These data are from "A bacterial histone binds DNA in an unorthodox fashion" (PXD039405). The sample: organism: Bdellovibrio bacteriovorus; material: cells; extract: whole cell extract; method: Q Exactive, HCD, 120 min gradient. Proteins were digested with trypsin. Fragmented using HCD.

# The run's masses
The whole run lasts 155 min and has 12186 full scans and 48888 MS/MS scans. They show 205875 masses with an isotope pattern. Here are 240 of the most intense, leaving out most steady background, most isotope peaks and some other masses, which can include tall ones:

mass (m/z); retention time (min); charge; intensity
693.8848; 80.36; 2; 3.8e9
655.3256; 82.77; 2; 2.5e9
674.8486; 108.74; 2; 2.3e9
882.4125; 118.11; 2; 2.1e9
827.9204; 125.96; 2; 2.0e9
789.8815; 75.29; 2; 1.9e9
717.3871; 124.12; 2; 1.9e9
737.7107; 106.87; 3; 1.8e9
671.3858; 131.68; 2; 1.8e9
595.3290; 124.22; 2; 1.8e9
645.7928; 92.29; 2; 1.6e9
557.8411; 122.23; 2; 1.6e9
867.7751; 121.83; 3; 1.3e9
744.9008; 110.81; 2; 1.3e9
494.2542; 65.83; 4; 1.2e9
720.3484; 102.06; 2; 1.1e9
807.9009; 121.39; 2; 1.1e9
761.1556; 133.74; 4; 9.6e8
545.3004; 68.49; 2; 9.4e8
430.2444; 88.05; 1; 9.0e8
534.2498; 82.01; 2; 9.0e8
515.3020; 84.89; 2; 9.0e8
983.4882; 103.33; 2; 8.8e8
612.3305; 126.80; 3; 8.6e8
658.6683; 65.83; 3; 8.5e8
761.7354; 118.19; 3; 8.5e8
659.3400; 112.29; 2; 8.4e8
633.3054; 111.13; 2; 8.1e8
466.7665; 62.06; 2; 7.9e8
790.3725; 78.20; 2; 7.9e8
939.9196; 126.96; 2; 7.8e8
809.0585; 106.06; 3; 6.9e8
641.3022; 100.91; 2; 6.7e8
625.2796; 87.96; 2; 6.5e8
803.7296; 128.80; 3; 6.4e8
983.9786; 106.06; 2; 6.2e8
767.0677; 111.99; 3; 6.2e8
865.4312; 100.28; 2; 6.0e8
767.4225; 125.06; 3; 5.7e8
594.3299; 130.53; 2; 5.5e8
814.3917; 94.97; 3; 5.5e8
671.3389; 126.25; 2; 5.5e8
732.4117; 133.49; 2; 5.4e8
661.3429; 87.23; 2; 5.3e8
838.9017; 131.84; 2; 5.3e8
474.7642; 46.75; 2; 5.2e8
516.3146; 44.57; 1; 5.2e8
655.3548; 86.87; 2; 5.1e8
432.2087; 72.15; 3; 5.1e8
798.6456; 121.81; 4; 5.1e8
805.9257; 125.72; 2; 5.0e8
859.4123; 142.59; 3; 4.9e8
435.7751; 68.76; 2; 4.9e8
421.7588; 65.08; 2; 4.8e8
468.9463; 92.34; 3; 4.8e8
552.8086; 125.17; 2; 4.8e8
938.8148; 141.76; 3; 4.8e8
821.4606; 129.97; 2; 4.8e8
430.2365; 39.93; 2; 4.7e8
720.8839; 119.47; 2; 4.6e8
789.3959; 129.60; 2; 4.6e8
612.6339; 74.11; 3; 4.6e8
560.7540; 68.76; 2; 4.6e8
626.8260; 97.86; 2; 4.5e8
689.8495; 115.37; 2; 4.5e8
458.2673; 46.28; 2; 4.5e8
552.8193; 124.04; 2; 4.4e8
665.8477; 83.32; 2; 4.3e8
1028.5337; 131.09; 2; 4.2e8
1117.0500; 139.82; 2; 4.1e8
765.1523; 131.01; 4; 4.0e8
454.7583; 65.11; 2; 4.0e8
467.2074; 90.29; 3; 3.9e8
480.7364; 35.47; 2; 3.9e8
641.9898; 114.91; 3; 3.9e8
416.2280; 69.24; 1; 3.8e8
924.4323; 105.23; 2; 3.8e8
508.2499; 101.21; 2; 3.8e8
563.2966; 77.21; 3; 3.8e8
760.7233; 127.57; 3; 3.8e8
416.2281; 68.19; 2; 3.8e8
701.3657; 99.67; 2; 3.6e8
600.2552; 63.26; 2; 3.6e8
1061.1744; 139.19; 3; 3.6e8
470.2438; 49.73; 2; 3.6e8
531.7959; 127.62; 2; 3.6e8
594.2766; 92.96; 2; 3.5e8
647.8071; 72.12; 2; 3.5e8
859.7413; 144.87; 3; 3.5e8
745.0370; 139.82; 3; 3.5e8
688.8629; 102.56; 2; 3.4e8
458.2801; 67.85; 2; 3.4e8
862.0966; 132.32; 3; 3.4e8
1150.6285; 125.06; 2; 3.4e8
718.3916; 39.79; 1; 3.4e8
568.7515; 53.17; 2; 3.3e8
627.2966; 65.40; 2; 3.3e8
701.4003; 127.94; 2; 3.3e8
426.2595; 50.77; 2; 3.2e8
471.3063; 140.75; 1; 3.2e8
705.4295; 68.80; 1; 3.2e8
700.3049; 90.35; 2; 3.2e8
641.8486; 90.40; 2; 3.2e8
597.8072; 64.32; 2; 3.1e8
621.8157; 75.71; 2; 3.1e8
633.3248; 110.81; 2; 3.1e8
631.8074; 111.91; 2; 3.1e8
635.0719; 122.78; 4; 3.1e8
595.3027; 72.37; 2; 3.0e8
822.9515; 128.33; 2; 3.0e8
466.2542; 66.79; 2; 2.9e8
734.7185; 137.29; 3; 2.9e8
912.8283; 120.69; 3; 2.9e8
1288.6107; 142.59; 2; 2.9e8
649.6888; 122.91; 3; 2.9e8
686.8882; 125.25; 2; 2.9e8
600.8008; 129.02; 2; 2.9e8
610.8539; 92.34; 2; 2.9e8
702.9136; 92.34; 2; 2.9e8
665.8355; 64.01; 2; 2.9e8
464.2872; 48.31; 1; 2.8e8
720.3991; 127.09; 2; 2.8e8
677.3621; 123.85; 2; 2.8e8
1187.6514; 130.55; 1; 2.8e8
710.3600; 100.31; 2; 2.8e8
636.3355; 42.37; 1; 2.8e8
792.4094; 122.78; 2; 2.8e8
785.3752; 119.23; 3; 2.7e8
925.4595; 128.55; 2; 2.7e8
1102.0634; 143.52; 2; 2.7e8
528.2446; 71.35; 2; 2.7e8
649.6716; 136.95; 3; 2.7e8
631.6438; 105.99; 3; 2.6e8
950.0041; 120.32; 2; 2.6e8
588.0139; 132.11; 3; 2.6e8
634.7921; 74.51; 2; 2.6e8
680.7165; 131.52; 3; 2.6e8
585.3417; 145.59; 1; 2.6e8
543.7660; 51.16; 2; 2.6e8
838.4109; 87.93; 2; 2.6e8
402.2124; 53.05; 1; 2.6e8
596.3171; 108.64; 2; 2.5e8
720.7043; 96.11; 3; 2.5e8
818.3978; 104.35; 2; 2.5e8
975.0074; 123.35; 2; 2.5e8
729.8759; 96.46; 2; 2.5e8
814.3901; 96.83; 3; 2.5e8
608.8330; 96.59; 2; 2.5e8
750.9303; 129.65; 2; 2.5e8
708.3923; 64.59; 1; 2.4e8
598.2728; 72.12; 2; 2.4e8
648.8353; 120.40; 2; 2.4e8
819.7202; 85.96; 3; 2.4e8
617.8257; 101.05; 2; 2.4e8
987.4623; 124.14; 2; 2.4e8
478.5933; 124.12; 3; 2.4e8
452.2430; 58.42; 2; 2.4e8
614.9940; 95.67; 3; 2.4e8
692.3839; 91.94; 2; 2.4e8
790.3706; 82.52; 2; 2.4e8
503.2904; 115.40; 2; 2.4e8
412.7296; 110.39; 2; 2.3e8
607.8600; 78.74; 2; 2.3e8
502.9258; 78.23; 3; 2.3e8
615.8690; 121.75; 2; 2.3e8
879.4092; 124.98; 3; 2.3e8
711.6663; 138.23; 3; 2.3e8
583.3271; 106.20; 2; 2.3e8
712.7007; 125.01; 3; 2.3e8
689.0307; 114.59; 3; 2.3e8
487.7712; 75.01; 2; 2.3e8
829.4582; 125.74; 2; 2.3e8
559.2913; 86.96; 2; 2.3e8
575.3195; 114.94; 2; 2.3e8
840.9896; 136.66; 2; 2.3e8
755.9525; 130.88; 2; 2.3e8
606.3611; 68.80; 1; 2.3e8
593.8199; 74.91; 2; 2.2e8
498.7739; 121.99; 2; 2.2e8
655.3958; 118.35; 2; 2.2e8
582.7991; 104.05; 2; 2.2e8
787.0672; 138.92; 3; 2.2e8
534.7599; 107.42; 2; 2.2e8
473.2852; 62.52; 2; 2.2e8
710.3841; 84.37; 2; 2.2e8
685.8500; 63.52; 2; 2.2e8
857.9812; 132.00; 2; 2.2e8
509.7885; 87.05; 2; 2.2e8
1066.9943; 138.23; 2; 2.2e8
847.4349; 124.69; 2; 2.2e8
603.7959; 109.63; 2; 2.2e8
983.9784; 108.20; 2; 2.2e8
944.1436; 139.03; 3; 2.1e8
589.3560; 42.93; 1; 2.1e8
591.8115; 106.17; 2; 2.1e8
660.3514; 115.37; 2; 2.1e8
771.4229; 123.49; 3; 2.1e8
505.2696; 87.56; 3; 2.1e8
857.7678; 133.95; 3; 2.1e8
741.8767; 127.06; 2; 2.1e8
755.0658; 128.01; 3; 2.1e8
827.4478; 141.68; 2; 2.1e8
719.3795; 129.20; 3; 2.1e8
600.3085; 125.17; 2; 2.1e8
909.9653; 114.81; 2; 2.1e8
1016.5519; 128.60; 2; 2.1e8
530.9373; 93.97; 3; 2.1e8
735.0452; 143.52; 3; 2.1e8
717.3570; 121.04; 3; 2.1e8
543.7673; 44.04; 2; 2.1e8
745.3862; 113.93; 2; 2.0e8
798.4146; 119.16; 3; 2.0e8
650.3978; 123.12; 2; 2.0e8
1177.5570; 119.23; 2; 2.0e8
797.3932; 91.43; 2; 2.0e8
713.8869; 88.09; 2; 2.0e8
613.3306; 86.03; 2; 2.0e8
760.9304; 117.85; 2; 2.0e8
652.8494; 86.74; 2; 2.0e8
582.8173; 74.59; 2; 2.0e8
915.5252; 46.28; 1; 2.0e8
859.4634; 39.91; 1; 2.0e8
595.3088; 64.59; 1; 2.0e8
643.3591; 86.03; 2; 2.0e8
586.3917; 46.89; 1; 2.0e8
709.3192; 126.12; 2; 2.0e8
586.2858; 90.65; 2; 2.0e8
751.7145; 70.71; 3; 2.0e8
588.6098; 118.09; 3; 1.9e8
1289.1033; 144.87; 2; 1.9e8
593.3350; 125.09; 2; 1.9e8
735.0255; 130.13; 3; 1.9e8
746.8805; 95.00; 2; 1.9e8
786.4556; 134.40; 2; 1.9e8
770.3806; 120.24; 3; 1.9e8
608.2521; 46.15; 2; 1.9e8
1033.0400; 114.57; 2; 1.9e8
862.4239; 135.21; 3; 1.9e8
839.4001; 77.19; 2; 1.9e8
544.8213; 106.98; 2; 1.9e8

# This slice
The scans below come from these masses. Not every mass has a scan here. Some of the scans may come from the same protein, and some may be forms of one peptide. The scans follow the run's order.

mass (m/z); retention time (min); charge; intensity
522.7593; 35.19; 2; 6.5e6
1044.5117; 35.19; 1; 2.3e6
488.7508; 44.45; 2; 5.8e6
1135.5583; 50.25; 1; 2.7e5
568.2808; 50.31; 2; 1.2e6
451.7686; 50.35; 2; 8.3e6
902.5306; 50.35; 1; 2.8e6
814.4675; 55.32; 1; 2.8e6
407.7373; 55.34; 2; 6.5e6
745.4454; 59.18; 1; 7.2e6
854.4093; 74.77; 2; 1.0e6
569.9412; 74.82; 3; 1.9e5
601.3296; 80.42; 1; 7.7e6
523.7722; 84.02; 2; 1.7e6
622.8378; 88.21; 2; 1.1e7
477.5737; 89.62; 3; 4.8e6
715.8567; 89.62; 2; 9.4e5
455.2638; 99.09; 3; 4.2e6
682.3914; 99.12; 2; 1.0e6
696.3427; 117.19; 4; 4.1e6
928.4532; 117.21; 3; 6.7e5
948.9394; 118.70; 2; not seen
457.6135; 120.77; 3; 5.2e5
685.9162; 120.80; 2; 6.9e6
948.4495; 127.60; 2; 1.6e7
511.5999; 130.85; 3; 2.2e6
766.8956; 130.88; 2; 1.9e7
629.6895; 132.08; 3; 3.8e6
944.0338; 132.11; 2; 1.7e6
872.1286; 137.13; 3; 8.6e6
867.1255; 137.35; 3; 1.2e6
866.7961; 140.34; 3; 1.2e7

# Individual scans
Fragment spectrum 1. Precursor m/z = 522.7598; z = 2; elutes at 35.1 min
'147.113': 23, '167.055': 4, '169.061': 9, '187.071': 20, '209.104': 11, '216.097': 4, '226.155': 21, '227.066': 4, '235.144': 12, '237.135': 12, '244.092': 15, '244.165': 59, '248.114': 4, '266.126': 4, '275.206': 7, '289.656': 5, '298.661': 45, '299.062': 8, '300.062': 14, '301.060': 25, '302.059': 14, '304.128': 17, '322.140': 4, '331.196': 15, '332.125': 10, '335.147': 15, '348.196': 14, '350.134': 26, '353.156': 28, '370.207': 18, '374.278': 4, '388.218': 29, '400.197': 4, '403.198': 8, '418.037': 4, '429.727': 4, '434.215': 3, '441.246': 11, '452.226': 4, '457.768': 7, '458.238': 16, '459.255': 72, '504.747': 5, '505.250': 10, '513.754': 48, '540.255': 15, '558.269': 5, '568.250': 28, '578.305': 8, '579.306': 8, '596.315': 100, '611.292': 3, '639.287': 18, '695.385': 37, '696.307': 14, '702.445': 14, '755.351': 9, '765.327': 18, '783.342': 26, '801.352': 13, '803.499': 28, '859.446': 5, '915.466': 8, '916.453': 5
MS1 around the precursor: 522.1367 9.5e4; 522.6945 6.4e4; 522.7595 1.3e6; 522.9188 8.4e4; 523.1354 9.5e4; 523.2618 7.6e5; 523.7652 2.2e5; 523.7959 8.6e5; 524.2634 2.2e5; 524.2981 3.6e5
Proposed sequence: EGYVHAGSPK (99%)
Protein: UDP-N-acetylglucosamine 1-carboxyvinyltransferase (murA, Q6MRK7)
Annotated peaks:
y1: 147.113
b2-H2O: 169.061
b2: 187.071
internal HA: 209.104
internal AGS: 216.097
y2-H2O: 226.155
internal VH: 237.135
y2: 244.165
internal HAG: 266.126
y6-H2O^2+: 289.656
y6^2+: 298.661
a3: 322.140
y3: 331.196
b3-H2O: 332.125
y7^2+: 348.196
b3: 350.134
internal HAGS: 353.156
y4-H2O: 370.207
y4: 388.218
internal YVH: 400.197
y8^2+: 429.727
y5-H2O: 441.246
y9^2+: 458.238
y5: 459.255
prec-H2O^2+: 513.754
b5-H2O: 568.250
y6-H2O: 578.305
y6: 596.315
b6-H2O: 639.287
y7: 695.385
b7-H2O: 696.307
b8-H2O: 783.342
b8: 801.352
y9: 915.466

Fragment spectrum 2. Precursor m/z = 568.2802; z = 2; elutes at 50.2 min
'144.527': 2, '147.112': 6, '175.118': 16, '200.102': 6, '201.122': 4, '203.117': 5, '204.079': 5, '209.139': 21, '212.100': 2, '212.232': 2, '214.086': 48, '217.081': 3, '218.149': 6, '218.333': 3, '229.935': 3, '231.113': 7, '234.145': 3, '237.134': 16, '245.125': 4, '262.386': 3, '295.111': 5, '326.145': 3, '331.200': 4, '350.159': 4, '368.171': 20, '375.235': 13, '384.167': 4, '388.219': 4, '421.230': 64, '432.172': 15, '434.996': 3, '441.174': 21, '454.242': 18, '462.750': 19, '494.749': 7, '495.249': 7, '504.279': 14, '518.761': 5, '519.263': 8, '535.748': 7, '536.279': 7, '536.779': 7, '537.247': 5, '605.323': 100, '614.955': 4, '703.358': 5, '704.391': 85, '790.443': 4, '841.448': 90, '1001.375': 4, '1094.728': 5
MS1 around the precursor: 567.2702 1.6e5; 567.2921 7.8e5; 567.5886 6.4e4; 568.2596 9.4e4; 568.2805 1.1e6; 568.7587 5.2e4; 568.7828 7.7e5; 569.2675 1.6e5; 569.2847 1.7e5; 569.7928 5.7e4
Proposed sequence: FM[+15.9949]HVTELSR (99%)
Protein: UDP-N-acetylglucosamine 1-carboxyvinyltransferase (murA, Q6MRK7)
Annotated peaks:
y1: 175.118
internal VT: 201.122
internal HV-CO: 209.139
b2-CH4SO: 231.113
internal HV: 237.134
y2-NH3: 245.125
b2: 295.111
b3-CH4SO: 368.171
y3: 375.235
internal M[+15.9949]HV: 384.167
y7^2+: 421.230
b3: 432.172
y8-CH4SO^2+: 462.750
y8^2+: 494.749
y8^2+ 13C: 495.249
y4: 504.279
prec-CH4SO^2+: 536.279
prec-CH4SO^2+ 13C: 536.779
y5: 605.323
y6: 704.391
y7: 841.448

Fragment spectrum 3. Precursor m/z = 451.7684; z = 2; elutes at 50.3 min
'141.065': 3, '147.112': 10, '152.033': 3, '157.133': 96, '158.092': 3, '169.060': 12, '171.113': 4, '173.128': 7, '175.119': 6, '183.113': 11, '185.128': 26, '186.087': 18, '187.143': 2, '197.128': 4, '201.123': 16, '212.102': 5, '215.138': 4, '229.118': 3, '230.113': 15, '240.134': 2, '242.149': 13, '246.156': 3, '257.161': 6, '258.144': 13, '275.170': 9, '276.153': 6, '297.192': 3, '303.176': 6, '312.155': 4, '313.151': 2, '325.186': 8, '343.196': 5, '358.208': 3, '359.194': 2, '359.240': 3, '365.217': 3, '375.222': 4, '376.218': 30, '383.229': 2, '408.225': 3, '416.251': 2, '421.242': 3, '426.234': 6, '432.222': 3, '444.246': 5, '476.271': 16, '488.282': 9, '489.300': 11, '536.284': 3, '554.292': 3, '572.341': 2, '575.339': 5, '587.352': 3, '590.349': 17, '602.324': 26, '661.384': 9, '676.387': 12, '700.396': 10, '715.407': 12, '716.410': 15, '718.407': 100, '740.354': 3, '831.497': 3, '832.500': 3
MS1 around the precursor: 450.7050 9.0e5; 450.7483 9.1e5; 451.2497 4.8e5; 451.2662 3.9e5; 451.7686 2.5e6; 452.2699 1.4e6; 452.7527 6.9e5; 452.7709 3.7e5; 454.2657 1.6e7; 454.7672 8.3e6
Proposed sequence: ALGATITQK (99%)
Protein: UDP-N-acetylglucosamine 1-carboxyvinyltransferase (murA, Q6MRK7)
Annotated peaks:
y1: 147.112
a2: 157.133
internal LG: 171.113
b2: 185.128
internal TI-CO: 187.143
internal TI-H2O: 197.128
internal TQ-H2O: 212.102
internal TI: 215.138
internal TQ: 230.113
b3: 242.149
y2-H2O: 257.161
y2-NH3: 258.144
y2: 275.170
internal ITQ-H2O: 325.186
internal ITQ: 343.196
y3-H2O: 358.208
y3-NH3: 359.194
y3: 376.218
y8^2+: 416.251
internal TITQ: 444.246
y4: 489.300
y5-H2O: 572.341
y5: 590.349
y6: 661.384
y7-H2O: 700.396
y7: 718.407
y8: 831.497

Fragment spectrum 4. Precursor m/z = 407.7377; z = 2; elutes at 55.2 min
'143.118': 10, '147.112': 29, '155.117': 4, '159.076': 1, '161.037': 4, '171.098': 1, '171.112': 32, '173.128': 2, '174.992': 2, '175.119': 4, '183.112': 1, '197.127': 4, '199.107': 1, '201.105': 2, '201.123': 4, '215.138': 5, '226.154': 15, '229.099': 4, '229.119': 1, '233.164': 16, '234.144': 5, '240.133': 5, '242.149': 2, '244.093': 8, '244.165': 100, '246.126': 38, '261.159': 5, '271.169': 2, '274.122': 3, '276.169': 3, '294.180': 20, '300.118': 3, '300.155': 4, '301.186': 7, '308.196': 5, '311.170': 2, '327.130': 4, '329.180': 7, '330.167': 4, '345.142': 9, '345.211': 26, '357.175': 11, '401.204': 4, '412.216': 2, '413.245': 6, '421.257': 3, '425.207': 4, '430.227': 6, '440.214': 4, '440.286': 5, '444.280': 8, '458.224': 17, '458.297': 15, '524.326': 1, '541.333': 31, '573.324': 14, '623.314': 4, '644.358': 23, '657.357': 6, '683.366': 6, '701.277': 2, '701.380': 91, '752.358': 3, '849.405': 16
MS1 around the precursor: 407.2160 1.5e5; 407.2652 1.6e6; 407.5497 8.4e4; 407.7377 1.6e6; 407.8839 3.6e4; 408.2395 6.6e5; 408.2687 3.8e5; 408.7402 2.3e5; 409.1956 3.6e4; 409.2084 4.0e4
Proposed sequence: LGADITPK (99%)
Protein: UDP-N-acetylglucosamine 1-carboxyvinyltransferase (murA, Q6MRK7)
Annotated peaks:
a2: 143.118
y1: 147.112
b2: 171.112
internal IT-H2O: 197.127
internal TP: 199.107
internal DI-CO: 201.123
internal IT: 215.138
y2-H2O: 226.154
internal DI: 229.119
b3: 242.149
internal GAD: 244.093
y2: 244.165
internal ADI: 300.155
a4: 329.180
internal DIT: 330.167
y3: 345.211
b4: 357.175
internal ADIT: 401.204
y4-H2O: 440.286
y4: 458.297
y5: 573.324
y6: 644.358
y7-H2O: 683.366
y7: 701.380

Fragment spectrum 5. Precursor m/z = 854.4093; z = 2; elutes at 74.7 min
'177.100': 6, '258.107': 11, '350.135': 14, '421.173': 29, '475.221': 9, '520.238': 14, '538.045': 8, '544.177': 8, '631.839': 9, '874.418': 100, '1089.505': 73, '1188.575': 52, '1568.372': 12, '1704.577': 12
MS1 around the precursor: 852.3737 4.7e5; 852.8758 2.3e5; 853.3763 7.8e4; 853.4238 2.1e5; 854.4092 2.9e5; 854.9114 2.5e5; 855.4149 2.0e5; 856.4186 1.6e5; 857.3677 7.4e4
Proposed sequence: YGEAVVSQPGGC[+57.0215]AIGSR (90%)
Protein: UDP-N-acetylglucosamine 1-carboxyvinyltransferase (murA, Q6MRK7)
Annotated peaks:
internal GEA: 258.107
b3: 350.135
b4: 421.173
b5: 520.238
y9: 874.418
y11: 1089.505
y12: 1188.575

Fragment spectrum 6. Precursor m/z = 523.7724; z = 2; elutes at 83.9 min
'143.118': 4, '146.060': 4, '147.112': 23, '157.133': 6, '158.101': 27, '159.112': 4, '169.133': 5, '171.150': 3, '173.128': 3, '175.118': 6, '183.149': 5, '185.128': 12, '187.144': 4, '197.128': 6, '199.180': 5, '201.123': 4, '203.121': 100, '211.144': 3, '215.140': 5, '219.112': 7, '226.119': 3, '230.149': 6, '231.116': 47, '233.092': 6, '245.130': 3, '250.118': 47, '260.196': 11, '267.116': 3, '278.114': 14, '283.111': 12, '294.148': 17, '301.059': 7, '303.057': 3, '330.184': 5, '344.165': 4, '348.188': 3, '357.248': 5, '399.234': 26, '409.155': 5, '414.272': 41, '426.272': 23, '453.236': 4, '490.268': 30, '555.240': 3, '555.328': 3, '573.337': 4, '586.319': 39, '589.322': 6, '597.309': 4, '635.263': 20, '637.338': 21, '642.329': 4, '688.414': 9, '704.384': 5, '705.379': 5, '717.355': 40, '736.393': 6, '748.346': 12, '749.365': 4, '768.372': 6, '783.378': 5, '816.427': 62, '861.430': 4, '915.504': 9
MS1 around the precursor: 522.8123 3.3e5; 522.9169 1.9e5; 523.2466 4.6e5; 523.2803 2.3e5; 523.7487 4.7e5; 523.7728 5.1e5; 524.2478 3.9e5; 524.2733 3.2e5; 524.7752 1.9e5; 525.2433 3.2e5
Proposed sequence: MVVMGN[+0.9840]GPLK (98%)
Protein: UDP-N-acetylglucosamine 1-carboxyvinyltransferase (murA, Q6MRK7)
Annotated peaks:
y1: 147.112
internal PL-CO: 183.149
a2: 203.121
internal PL: 211.144
b2: 231.116
y2: 260.196
b3: 330.184
y3: 357.248
y4: 414.272
y6: 586.319
y7: 717.355
y8: 816.427
y9: 915.504

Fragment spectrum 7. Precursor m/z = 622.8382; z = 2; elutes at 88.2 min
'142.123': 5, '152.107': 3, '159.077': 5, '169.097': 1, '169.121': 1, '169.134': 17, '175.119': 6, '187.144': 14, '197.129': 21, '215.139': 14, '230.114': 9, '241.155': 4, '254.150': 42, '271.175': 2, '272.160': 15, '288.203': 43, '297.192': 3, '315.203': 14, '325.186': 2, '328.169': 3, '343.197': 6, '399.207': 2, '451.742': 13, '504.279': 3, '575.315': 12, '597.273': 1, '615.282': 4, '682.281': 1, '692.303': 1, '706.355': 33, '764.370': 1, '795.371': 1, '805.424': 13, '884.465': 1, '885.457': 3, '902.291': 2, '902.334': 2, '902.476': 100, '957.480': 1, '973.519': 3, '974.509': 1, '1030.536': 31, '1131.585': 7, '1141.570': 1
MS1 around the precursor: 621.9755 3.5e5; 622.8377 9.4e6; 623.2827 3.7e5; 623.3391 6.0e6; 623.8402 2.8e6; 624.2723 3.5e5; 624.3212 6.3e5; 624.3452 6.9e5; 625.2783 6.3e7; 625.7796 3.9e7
Proposed sequence: LTGAPVMATDLR (99%)
Protein: UDP-N-acetylglucosamine 1-carboxyvinyltransferase (murA, Q6MRK7)
Annotated peaks:
internal TG: 159.077
internal AP: 169.097
y1: 175.119
a2: 187.144
b2-H2O: 197.129
b2: 215.139
internal TGA: 230.114
b3-H2O: 254.150
y2-NH3: 271.175
b3: 272.160
y2: 288.203
a4: 315.203
b4-H2O: 325.186
internal PVM: 328.169
b4: 343.197
internal APVM: 399.207
y8^2+: 451.742
y4: 504.279
y5: 575.315
internal PVMATD: 615.282
y6: 706.355
y7: 805.424
y8-H2O: 884.465
y8-NH3: 885.457
y8: 902.476
b10: 957.480
y9: 973.519
y10: 1030.536
y11: 1131.585

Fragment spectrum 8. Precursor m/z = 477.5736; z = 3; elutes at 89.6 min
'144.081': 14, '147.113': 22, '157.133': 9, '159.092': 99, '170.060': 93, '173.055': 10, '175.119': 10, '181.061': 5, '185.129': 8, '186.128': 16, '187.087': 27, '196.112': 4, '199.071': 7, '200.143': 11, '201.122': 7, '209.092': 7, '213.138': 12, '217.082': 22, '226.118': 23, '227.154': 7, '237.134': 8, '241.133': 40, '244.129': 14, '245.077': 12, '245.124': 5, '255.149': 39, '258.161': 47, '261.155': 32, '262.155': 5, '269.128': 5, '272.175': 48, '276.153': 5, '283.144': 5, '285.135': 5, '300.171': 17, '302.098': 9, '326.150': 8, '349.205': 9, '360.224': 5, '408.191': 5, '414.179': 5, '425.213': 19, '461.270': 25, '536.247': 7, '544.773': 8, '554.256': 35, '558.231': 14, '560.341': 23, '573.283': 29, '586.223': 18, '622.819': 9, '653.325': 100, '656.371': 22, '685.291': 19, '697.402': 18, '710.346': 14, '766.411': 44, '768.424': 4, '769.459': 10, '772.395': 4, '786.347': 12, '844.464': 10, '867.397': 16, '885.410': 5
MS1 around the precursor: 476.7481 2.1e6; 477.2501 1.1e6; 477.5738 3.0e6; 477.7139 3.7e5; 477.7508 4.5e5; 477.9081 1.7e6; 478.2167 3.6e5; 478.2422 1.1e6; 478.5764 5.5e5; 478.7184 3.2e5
Proposed sequence: WVGDEFHVTVNK (99%)
Protein: UDP-N-acetylglucosamine 1-carboxyvinyltransferase (murA, Q6MRK7)
Annotated peaks:
y1: 147.113
imm(W): 159.092
y2-NH3: 244.129
a2: 258.161
y2: 261.155
internal GDE: 302.098
y6^2+: 349.205
y3: 360.224
internal EFH: 414.179
y4: 461.270
b9^2+: 536.247
y9^2+: 544.773
y5: 560.341
y10^2+: 573.283
y11^2+: 622.819
y6: 697.402
y7: 844.464

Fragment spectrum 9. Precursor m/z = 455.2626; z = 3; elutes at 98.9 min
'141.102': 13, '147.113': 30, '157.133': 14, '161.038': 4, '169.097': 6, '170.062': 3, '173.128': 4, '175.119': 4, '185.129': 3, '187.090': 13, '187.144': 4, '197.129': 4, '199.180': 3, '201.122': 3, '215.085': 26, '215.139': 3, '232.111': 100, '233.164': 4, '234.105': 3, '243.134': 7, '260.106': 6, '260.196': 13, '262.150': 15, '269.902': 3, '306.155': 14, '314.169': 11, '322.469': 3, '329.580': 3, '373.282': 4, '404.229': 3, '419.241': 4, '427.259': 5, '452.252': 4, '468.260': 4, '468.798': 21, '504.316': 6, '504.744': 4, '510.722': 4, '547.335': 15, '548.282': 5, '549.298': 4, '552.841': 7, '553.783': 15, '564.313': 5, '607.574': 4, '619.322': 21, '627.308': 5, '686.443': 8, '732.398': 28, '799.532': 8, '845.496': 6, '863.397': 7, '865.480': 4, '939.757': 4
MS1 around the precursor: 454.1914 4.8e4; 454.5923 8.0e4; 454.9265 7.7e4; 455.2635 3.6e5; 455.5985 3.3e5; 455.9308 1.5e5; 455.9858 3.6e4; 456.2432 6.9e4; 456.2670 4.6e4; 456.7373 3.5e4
Proposed sequence: C[+57.0215]VPAHLEALILK (99%)
Protein: UDP-N-acetylglucosamine 1-carboxyvinyltransferase (murA, Q6MRK7)
Annotated peaks:
y1: 147.113
y3^2+: 187.144
a2: 232.111
b2: 260.106
y2: 260.196
internal PAH: 306.155
internal LEA: 314.169
y3: 373.282
internal PAHL: 419.241
y8^2+: 468.798
y9^2+: 504.316
internal PAHLE: 548.282
y10^2+: 552.841
internal PAHLEA: 619.322
y6: 686.443
y7: 799.532

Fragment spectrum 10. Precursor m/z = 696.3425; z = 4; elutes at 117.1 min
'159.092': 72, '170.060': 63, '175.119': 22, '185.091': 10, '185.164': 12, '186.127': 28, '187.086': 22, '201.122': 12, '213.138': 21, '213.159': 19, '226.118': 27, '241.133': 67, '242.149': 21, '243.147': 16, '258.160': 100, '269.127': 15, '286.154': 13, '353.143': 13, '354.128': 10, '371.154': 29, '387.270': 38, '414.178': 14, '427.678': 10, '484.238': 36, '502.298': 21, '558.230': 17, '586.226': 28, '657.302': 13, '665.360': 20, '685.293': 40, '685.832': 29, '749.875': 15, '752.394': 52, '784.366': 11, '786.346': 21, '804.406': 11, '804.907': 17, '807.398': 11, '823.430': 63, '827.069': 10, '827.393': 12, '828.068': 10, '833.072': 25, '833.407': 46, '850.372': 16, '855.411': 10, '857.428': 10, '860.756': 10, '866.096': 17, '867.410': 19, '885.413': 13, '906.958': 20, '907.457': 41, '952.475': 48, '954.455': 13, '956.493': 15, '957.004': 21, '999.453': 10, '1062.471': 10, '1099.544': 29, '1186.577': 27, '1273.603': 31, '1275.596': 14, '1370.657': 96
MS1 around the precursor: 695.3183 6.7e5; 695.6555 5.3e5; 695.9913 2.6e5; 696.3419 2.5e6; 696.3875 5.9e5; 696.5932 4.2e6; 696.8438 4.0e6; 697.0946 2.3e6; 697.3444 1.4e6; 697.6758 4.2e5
Proposed sequence: WVGDEFHVTVNKPSSFEASYDLVR (99%)
Protein: UDP-N-acetylglucosamine 1-carboxyvinyltransferase (murA, Q6MRK7)
Annotated peaks:
imm(W): 159.092
y1: 175.119
internal PS: 185.091
internal LV-CO: 185.164
internal VT: 201.122
internal LV: 213.159
internal NK: 243.147
a2: 258.160
b2: 286.154
y3: 387.270
internal EFH: 414.178
y4: 502.298
y5: 665.360
y12^2+: 685.832
y13^2+: 749.875
y6: 752.394
y7: 823.430
y22^3+: 833.072
b15-H2O^2+: 833.407
y23^3+: 866.096
y16^2+: 906.958
y16^2+ 13C: 907.457
y8: 952.475
y17^2+: 956.493
y9: 1099.544
y10: 1186.577
y11: 1273.603
y12: 1370.657

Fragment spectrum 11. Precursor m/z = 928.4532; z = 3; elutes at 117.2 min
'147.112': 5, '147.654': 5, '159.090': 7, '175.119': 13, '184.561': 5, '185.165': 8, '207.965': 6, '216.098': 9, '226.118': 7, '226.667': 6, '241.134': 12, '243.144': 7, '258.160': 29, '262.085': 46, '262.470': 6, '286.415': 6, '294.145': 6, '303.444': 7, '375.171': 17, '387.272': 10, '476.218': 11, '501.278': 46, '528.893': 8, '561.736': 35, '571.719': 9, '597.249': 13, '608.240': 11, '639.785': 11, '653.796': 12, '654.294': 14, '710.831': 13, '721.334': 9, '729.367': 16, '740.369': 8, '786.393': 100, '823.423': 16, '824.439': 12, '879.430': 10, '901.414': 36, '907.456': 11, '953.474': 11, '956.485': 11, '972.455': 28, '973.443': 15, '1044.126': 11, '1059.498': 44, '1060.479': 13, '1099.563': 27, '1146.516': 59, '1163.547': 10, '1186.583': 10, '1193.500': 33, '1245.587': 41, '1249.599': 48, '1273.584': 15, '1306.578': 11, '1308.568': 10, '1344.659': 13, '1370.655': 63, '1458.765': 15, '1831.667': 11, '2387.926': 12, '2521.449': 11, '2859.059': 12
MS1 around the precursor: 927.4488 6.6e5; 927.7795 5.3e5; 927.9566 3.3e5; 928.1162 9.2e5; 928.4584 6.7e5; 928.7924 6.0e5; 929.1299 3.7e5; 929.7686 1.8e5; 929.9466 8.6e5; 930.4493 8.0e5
Against scan 10, this peptide measures about 1.00 Da heavier. The peaks in common include that scan's y1, y3, y7, y9, y10, y11 and y12. Shifted by that mass, divided by the ion's charge: that scan's y16^2+ to 907.456.
Proposed sequence: WVGDEFHVTVN[+0.9840]KPSSFEASYDLVR (55%); or WVGDEFHVTVNKPSSFEASYDLVR at M+1 (35%)
Deamidation and a 13C precursor both add about 1 Da.
Protein: UDP-N-acetylglucosamine 1-carboxyvinyltransferase (murA, Q6MRK7)
Annotated peaks for the first candidate:
imm(W): 159.090
y1: 175.119
y4-NH3^2+: 243.144
a2: 258.160
y3: 387.272
y7: 823.423
y16^2+: 907.456
b17-NH3^2+: 972.455
y9: 1099.563
y10: 1186.583
y22^2+: 1249.599
y11: 1273.584
y12: 1370.655

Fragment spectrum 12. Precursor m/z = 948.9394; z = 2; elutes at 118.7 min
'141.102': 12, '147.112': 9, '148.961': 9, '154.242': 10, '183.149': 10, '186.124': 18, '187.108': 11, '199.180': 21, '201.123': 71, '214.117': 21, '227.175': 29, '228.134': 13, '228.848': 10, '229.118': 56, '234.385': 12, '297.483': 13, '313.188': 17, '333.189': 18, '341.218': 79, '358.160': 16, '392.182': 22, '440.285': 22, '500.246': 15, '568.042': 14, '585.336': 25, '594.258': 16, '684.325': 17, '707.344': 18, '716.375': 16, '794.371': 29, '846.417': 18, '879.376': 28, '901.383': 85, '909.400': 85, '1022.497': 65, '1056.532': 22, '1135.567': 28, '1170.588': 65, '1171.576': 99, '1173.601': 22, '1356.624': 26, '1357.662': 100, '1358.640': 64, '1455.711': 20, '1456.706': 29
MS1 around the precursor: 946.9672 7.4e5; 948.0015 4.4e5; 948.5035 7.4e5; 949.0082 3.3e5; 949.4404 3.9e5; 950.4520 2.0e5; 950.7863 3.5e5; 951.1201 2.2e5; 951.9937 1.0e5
Proposed sequence: DIESTSELLN[+0.9840]SLGC[+57.0215]ETK (99%)
Protein: UDP-N-acetylglucosamine 1-carboxyvinyltransferase (murA, Q6MRK7)
Annotated peaks:
y1: 147.112
a2: 201.123
b2: 229.118
b3: 358.160
y5: 594.258
y6: 707.344
y7: 794.371
y8: 909.400
y9: 1022.497
y10: 1135.567

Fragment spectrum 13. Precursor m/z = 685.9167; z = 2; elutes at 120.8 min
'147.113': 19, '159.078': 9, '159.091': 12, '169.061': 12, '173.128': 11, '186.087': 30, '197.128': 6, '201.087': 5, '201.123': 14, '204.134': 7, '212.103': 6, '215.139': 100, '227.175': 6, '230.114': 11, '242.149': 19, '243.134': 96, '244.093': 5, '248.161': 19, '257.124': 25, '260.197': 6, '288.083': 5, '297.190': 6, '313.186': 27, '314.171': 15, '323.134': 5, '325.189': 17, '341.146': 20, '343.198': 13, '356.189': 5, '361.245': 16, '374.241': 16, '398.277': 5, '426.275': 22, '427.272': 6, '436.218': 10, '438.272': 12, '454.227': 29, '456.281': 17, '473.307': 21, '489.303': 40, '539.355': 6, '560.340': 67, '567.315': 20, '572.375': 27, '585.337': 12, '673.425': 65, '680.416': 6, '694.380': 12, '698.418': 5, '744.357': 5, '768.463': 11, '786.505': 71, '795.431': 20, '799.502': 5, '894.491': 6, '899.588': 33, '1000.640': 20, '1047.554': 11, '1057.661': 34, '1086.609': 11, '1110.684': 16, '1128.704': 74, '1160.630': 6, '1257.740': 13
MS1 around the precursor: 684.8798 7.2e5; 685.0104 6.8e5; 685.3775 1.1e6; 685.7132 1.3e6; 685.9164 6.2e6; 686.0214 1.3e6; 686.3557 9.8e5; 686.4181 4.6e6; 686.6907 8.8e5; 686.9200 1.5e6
Proposed sequence: IEAGTLLIAGAITK (99%)
Protein: UDP-N-acetylglucosamine 1-carboxyvinyltransferase (murA, Q6MRK7)
Annotated peaks:
y1: 147.113
internal GT: 159.078
internal EA: 201.087
internal AGT-H2O: 212.103
a2: 215.139
internal LL: 227.175
internal AGT: 230.114
b2: 243.134
y2: 248.161
internal IAGA: 313.186
b3: 314.171
internal AGTL: 343.198
y3: 361.245
b5-H2O: 454.227
y5: 489.303
y6: 560.340
b6-H2O: 567.315
y7: 673.425
y8: 786.505
y9: 899.588
y10: 1000.640
y11: 1057.661
y12-H2O: 1110.684
y12: 1128.704
y13: 1257.740
Further peaks fit a co-eluting peptide: LQVEHPITEIVTGYDLVK [z=3] - b2 242.149, y6 694.380, y8 894.491, b9 1047.554, b10 1160.630

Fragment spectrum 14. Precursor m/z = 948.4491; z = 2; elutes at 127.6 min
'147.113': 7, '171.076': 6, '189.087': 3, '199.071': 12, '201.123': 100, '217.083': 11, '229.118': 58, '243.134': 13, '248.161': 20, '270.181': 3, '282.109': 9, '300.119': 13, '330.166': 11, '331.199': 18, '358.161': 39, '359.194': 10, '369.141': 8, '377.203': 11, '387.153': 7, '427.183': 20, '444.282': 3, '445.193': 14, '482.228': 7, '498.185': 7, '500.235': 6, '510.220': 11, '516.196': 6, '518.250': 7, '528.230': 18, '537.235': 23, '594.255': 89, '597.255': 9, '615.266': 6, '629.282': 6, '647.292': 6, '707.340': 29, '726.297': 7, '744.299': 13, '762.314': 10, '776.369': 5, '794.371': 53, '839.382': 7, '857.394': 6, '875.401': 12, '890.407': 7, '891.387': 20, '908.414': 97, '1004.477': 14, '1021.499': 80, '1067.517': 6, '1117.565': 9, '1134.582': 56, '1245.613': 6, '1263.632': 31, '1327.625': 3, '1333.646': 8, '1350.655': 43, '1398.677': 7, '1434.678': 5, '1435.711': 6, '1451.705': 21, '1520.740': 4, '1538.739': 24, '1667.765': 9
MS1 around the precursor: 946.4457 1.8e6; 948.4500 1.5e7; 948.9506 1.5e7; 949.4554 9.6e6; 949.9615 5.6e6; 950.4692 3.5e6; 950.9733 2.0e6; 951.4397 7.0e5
Against scan 12, this peptide measures about 0.98 Da lighter. Shared peaks include scan 12's b2, b3, y1, y5, y6 and y7. Moved by the same mass: scan 12's y8 to 908.414, y9 to 1021.499, y10 to 1134.582.
Proposed sequence: DIESTSELLNSLGC[+57.0215]ETK (99%)
Protein: UDP-N-acetylglucosamine 1-carboxyvinyltransferase (murA, Q6MRK7)
Annotated peaks:
y1: 147.113
internal ST-H2O: 171.076
internal ST: 189.087
internal ES-H2O: 199.071
a2: 201.123
internal ES: 217.083
b2: 229.118
internal IE: 243.134
y2: 248.161
a3: 330.166
b3: 358.161
y3-H2O: 359.194
y3: 377.203
b4-H2O: 427.183
b4: 445.193
b5-H2O: 528.230
y4: 537.235
y5: 594.255
b6-H2O: 615.266
y6: 707.340
b7-H2O: 744.299
b7: 762.314
y7: 794.371
b8-H2O: 857.394
b8: 875.401
y8-H2O: 890.407
y8-NH3: 891.387
y8: 908.414
y9-NH3: 1004.477
y9: 1021.499
y10-NH3: 1117.565
y10: 1134.582
y11-H2O: 1245.613
y11: 1263.632
y12: 1350.655
y13-NH3: 1434.678
y13: 1451.705
y14-H2O: 1520.740
y14: 1538.739
y15: 1667.765

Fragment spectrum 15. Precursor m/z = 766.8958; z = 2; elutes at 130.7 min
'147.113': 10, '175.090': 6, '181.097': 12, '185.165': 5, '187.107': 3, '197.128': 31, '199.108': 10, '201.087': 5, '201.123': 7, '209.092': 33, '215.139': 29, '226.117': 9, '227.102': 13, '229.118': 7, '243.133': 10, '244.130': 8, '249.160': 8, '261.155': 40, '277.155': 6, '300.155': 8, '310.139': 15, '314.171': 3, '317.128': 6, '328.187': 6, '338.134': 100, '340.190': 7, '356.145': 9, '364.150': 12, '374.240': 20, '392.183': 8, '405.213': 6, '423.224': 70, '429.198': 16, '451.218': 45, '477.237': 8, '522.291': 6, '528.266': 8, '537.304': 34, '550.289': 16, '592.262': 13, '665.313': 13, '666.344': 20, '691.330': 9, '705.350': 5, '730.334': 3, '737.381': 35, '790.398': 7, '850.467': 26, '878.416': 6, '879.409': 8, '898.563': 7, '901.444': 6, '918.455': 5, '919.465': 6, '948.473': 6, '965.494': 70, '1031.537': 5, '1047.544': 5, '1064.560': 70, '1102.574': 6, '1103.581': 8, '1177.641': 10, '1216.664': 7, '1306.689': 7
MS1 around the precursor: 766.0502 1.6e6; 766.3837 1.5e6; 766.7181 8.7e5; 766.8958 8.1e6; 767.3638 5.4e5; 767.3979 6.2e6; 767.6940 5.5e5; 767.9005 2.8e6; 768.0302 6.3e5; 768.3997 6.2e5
Proposed sequence: EPEIVDLAEYLNK (99%)
Protein: UDP-N-acetylglucosamine 1-carboxyvinyltransferase (murA, Q6MRK7)
Annotated peaks:
y1: 147.113
a2: 199.108
internal AE: 201.087
internal DL-CO: 201.123
b2-H2O: 209.092
internal EI-CO: 215.139
b2: 227.102
internal DL: 229.118
internal EI: 243.133
y2-NH3: 244.130
internal YL-CO: 249.160
y2: 261.155
internal YL: 277.155
internal DLA: 300.155
internal LAE: 314.171
internal IVD: 328.187
b3-H2O: 338.134
b3: 356.145
internal AEY: 364.150
y3: 374.240
internal DLAE: 429.198
b4-H2O: 451.218
internal LAEY: 477.237
y4: 537.304
b5-H2O: 550.289
b6-H2O: 665.313
y5: 666.344
y6: 737.381
y7: 850.467
y8-NH3: 948.473
y8: 965.494
y9-NH3: 1047.544
y9: 1064.560
y10: 1177.641
y11: 1306.689

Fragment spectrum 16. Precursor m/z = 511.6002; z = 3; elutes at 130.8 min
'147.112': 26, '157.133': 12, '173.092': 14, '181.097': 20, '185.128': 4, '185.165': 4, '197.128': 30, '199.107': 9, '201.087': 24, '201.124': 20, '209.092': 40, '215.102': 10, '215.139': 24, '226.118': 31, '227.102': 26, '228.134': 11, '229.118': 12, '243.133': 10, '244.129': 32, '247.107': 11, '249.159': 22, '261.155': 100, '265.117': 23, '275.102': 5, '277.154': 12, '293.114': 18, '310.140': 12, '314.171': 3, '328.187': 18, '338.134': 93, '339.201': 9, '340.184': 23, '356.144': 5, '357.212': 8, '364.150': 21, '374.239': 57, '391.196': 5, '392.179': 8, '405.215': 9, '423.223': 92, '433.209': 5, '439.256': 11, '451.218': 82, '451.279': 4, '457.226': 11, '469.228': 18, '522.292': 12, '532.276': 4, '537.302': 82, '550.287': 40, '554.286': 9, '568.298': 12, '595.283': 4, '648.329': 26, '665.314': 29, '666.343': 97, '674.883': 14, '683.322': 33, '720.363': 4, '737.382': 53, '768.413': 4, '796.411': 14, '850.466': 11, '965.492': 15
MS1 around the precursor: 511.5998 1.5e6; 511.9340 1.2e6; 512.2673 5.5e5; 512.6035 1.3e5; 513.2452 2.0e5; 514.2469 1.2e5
The same neutral mass as scan 15, at another charge and at about the same time. Shared peaks include scan 15's y1, y2, y3, y4, y5, y6, y7 and y8.
Proposed sequence: EPEIVDLAEYLNK (99%)
Protein: UDP-N-acetylglucosamine 1-carboxyvinyltransferase (murA, Q6MRK7)
Annotated peaks:
y1: 147.112
internal LA-CO: 157.133
internal AE-CO: 173.092
internal LA: 185.128
a2: 199.107
internal AE: 201.087
internal DL-CO: 201.124
b2-H2O: 209.092
internal VD: 215.102
internal EI-CO: 215.139
b2: 227.102
internal LN: 228.134
internal DL: 229.118
internal EI: 243.133
y2-NH3: 244.129
internal YL-CO: 249.159
y2: 261.155
internal EY-CO: 265.117
internal EY-H2O: 275.102
internal YL: 277.154
internal EY: 293.114
internal LAE: 314.171
internal IVD: 328.187
b3-H2O: 338.134
internal PEI: 340.184
b3: 356.144
y3-NH3: 357.212
internal AEY: 364.150
y3: 374.239
internal YLN: 391.196
internal PEIV: 439.256
b4-H2O: 451.218
internal EIVD: 457.226
b4: 469.228
y4: 537.302
b5-H2O: 550.287
b5: 568.298
y5-H2O: 648.329
b6-H2O: 665.314
y5: 666.343
b6: 683.322
y6: 737.382
a7: 768.413
b7: 796.411
y7: 850.466
y8: 965.492

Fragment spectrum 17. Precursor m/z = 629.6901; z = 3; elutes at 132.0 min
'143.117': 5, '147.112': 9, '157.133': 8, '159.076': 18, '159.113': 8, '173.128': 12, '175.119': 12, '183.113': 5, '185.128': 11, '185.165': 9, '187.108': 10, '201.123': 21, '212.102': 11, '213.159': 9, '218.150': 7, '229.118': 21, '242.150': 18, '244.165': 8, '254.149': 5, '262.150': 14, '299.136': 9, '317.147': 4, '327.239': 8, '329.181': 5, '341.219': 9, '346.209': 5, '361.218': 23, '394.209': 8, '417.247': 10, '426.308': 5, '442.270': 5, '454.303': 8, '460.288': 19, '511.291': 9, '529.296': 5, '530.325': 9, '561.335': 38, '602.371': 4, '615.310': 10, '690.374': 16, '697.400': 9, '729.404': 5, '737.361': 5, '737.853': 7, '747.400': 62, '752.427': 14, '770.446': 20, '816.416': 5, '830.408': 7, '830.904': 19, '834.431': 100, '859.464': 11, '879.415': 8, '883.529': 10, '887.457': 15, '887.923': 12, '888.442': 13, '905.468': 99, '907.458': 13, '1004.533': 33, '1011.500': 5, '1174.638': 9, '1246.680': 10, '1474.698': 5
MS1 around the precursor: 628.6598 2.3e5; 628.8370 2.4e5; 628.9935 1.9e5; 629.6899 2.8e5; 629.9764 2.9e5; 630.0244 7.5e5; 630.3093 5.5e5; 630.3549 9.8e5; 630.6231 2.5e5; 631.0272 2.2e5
Proposed sequence: ASASLVLAGLVASGETVVSR (99%)
Protein: UDP-N-acetylglucosamine 1-carboxyvinyltransferase (murA, Q6MRK7)
Annotated peaks:
internal LA-CO: 157.133
b2: 159.076
internal VS-CO: 159.113
internal SL-CO: 173.128
y1: 175.119
internal SL-H2O: 183.113
internal LA: 185.128
internal LV-CO: 185.165
internal VS: 187.108
internal SL: 201.123
b3-H2O: 212.102
internal LV: 213.159
internal LAG: 242.150
y2: 262.150
b4-H2O: 299.136
b4: 317.147
internal VLAG: 341.219
y3: 361.218
y4-H2O: 442.270
y4: 460.288
b6-H2O: 511.291
b6: 529.296
y5: 561.335
y6: 690.374
y7: 747.400
b9-H2O: 752.427
b9: 770.446
y8-H2O: 816.416
y8: 834.431
b10: 883.529
y9-H2O: 887.457
y9-NH3: 888.442
y9: 905.468
y10: 1004.533
y12: 1174.638

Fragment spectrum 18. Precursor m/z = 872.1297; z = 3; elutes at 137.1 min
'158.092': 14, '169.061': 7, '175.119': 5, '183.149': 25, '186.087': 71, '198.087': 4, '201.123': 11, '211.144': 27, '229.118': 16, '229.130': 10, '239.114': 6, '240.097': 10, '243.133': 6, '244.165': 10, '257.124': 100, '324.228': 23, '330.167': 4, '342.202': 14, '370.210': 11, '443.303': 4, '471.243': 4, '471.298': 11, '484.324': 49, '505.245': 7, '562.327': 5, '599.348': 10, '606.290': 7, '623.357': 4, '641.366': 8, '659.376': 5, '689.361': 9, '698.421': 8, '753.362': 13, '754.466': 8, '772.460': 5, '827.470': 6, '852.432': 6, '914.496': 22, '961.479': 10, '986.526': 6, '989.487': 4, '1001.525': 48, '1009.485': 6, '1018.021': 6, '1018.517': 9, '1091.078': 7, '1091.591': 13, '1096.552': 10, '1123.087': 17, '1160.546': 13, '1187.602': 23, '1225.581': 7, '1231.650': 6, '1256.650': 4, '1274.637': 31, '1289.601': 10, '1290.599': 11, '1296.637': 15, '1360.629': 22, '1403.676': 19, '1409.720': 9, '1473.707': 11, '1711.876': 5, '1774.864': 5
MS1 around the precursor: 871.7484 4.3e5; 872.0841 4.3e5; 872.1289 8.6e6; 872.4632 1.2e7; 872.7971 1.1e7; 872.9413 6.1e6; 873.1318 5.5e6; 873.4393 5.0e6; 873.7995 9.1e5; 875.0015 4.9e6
Proposed sequence: NAALPILFSTLLAEGNHVFTNM[+15.9949]PK (99%)
Protein: UDP-N-acetylglucosamine 1-carboxyvinyltransferase (murA, Q6MRK7)
Annotated peaks:
a2: 158.092
b2-NH3: 169.061
internal LP-CO: 183.149
b2: 186.087
internal LP: 211.144
a3: 229.130
b3-H2O: 239.114
b3-NH3: 240.097
y2: 244.165
b3: 257.124
internal LPI: 324.228
b4: 370.210
internal PILF: 471.298
y4: 505.245
b6-H2O: 562.327
y5: 606.290
internal PILFST: 659.376
y6-CH4SO: 689.361
y6: 753.362
y7: 852.432
y17^2+: 961.479
y8: 989.487
y18^2+: 1018.021
y18^2+ 13C: 1018.517
y10-CH4SO: 1096.552
y20^2+: 1123.087
y10: 1160.546
y11: 1289.601
y11 13C: 1290.599
y12-CH4SO: 1296.637
y12: 1360.629
y13-CH4SO: 1409.720
y13: 1473.707
y16: 1774.864

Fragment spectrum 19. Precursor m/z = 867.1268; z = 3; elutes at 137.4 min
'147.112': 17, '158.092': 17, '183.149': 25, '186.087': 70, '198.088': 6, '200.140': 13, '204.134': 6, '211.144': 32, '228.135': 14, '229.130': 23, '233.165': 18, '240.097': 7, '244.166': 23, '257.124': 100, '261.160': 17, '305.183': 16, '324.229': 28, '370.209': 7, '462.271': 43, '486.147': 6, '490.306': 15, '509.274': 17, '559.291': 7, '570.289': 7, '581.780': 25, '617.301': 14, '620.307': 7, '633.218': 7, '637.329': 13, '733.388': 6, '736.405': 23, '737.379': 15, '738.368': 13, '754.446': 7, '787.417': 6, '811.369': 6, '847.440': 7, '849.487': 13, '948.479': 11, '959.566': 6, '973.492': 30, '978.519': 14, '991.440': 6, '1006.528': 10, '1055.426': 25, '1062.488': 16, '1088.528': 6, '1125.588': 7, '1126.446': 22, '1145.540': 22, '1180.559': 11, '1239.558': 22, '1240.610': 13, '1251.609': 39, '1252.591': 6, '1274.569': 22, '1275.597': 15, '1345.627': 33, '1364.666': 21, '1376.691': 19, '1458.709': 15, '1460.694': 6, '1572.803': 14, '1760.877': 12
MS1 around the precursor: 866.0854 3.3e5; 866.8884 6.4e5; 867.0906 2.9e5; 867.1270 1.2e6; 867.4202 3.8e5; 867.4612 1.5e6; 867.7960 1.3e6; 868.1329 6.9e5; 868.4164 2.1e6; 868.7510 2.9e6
Proposed sequence: NAALPILFSTLLAEGEHVFSNMPK (90%)
Protein: a variant or close relative of UDP-N-acetylglucosamine 1-carboxyvinyltransferase (murA, Q6MRK7)
Annotated peaks:
y1: 147.112
a2: 158.092
b2: 186.087
a3: 229.130
b3-NH3: 240.097
y2: 244.166
b3: 257.124
internal LPI: 324.229
b4: 370.209
y9: 1088.528
y10: 1145.540
y11: 1274.569
y12: 1345.627
y13: 1458.709

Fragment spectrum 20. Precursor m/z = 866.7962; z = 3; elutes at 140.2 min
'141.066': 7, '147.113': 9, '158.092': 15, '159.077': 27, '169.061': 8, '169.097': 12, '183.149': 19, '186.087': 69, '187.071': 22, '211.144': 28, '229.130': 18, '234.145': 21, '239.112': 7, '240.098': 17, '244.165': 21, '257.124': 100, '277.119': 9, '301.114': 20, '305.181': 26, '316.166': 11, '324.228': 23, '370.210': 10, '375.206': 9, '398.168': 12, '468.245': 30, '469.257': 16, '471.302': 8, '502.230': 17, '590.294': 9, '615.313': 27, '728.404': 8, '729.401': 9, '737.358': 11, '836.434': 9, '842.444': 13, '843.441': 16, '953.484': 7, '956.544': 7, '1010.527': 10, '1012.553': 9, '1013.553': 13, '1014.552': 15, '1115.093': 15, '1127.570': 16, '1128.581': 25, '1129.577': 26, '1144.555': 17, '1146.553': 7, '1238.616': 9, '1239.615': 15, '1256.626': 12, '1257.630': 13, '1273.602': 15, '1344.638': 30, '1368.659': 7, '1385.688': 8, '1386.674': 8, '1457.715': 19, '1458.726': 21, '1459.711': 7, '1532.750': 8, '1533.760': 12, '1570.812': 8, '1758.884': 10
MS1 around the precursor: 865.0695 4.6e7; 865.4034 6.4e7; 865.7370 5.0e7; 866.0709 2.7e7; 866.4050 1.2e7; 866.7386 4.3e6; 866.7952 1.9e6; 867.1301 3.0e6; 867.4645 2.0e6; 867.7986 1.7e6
Against scan 18, this peptide measures about 16.00 Da lighter. The peaks in common include scan 18's b2, b3, b4 and y2. Shifted by that mass: scan 18's y5 to 590.294, y6 to 737.358, y7 to 836.434, y10 to 1144.555, y11 to 1273.602.
Proposed sequence: NAALPILFSTLLAEGNHVFTNMPK (99%)
Protein: UDP-N-acetylglucosamine 1-carboxyvinyltransferase (murA, Q6MRK7)
Annotated peaks:
y1: 147.113
a2: 158.092
internal EG-CO: 159.077
b2-NH3: 169.061
internal LP-CO: 183.149
b2: 186.087
internal EG: 187.071
internal LP: 211.144
a3: 229.130
b3-H2O: 239.112
b3-NH3: 240.098
y2: 244.165
b3: 257.124
internal EGN: 301.114
internal LPI: 324.228
b4: 370.210
y3: 375.206
y5: 590.294
y6: 737.358
y7: 836.434
y17^2+: 953.484
y20^2+: 1115.093
y10: 1144.555
y11: 1273.602
y12: 1344.638
y13: 1457.715
y13 13C: 1458.726
y14: 1570.812
y16: 1758.884

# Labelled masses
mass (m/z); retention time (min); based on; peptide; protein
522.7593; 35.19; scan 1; EGYVHAGSPK; murA
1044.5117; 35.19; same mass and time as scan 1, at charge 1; EGYVHAGSPK; murA
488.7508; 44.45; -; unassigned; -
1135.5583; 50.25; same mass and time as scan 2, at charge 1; FM[+15.9949]HVTELSR; murA
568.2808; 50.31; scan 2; FM[+15.9949]HVTELSR; murA
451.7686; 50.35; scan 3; ALGATITQK; murA
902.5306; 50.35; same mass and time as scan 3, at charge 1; ALGATITQK; murA
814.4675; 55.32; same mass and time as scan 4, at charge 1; LGADITPK; murA
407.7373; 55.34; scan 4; LGADITPK; murA
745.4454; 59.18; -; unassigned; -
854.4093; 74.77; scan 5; YGEAVVSQPGGC[+57.0215]AIGSR; murA
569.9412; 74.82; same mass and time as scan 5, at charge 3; YGEAVVSQPGGC[+57.0215]AIGSR; murA
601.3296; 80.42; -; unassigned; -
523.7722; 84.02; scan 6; MVVMGN[+0.9840]GPLK; murA
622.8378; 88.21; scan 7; LTGAPVMATDLR; murA
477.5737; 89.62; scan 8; WVGDEFHVTVNK; murA
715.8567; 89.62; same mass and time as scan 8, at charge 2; WVGDEFHVTVNK; murA
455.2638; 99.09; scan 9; C[+57.0215]VPAHLEALILK; murA
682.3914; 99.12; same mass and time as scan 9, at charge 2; C[+57.0215]VPAHLEALILK; murA
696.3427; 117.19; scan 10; WVGDEFHVTVNKPSSFEASYDLVR; murA
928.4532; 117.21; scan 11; WVGDEFHVTVN[+0.9840]KPSSFEASYDLVR (uncertain); murA
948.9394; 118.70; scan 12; DIESTSELLN[+0.9840]SLGC[+57.0215]ETK; murA
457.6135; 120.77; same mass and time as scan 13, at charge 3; IEAGTLLIAGAITK; murA
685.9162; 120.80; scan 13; IEAGTLLIAGAITK; murA
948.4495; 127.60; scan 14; DIESTSELLNSLGC[+57.0215]ETK; murA
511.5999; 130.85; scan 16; EPEIVDLAEYLNK; murA
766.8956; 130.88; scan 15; EPEIVDLAEYLNK; murA
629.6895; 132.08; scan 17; ASASLVLAGLVASGETVVSR; murA
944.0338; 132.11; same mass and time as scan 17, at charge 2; ASASLVLAGLVASGETVVSR; murA
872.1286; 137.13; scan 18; NAALPILFSTLLAEGNHVFTNM[+15.9949]PK; murA
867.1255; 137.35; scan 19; NAALPILFSTLLAEGEHVFSNMPK; a variant or close relative of murA
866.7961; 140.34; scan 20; NAALPILFSTLLAEGNHVFTNMPK; murA

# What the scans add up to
- Scans 1, 2, 3, 4, 5, 6, 7, 8, 9, 10, 11, 12, 13, 14, 15, 16, 17, 18, 19 and 20: 16 peptides of UDP-N-acetylglucosamine 1-carboxyvinyltransferase (murA, Q6MRK7) or of its close relatives.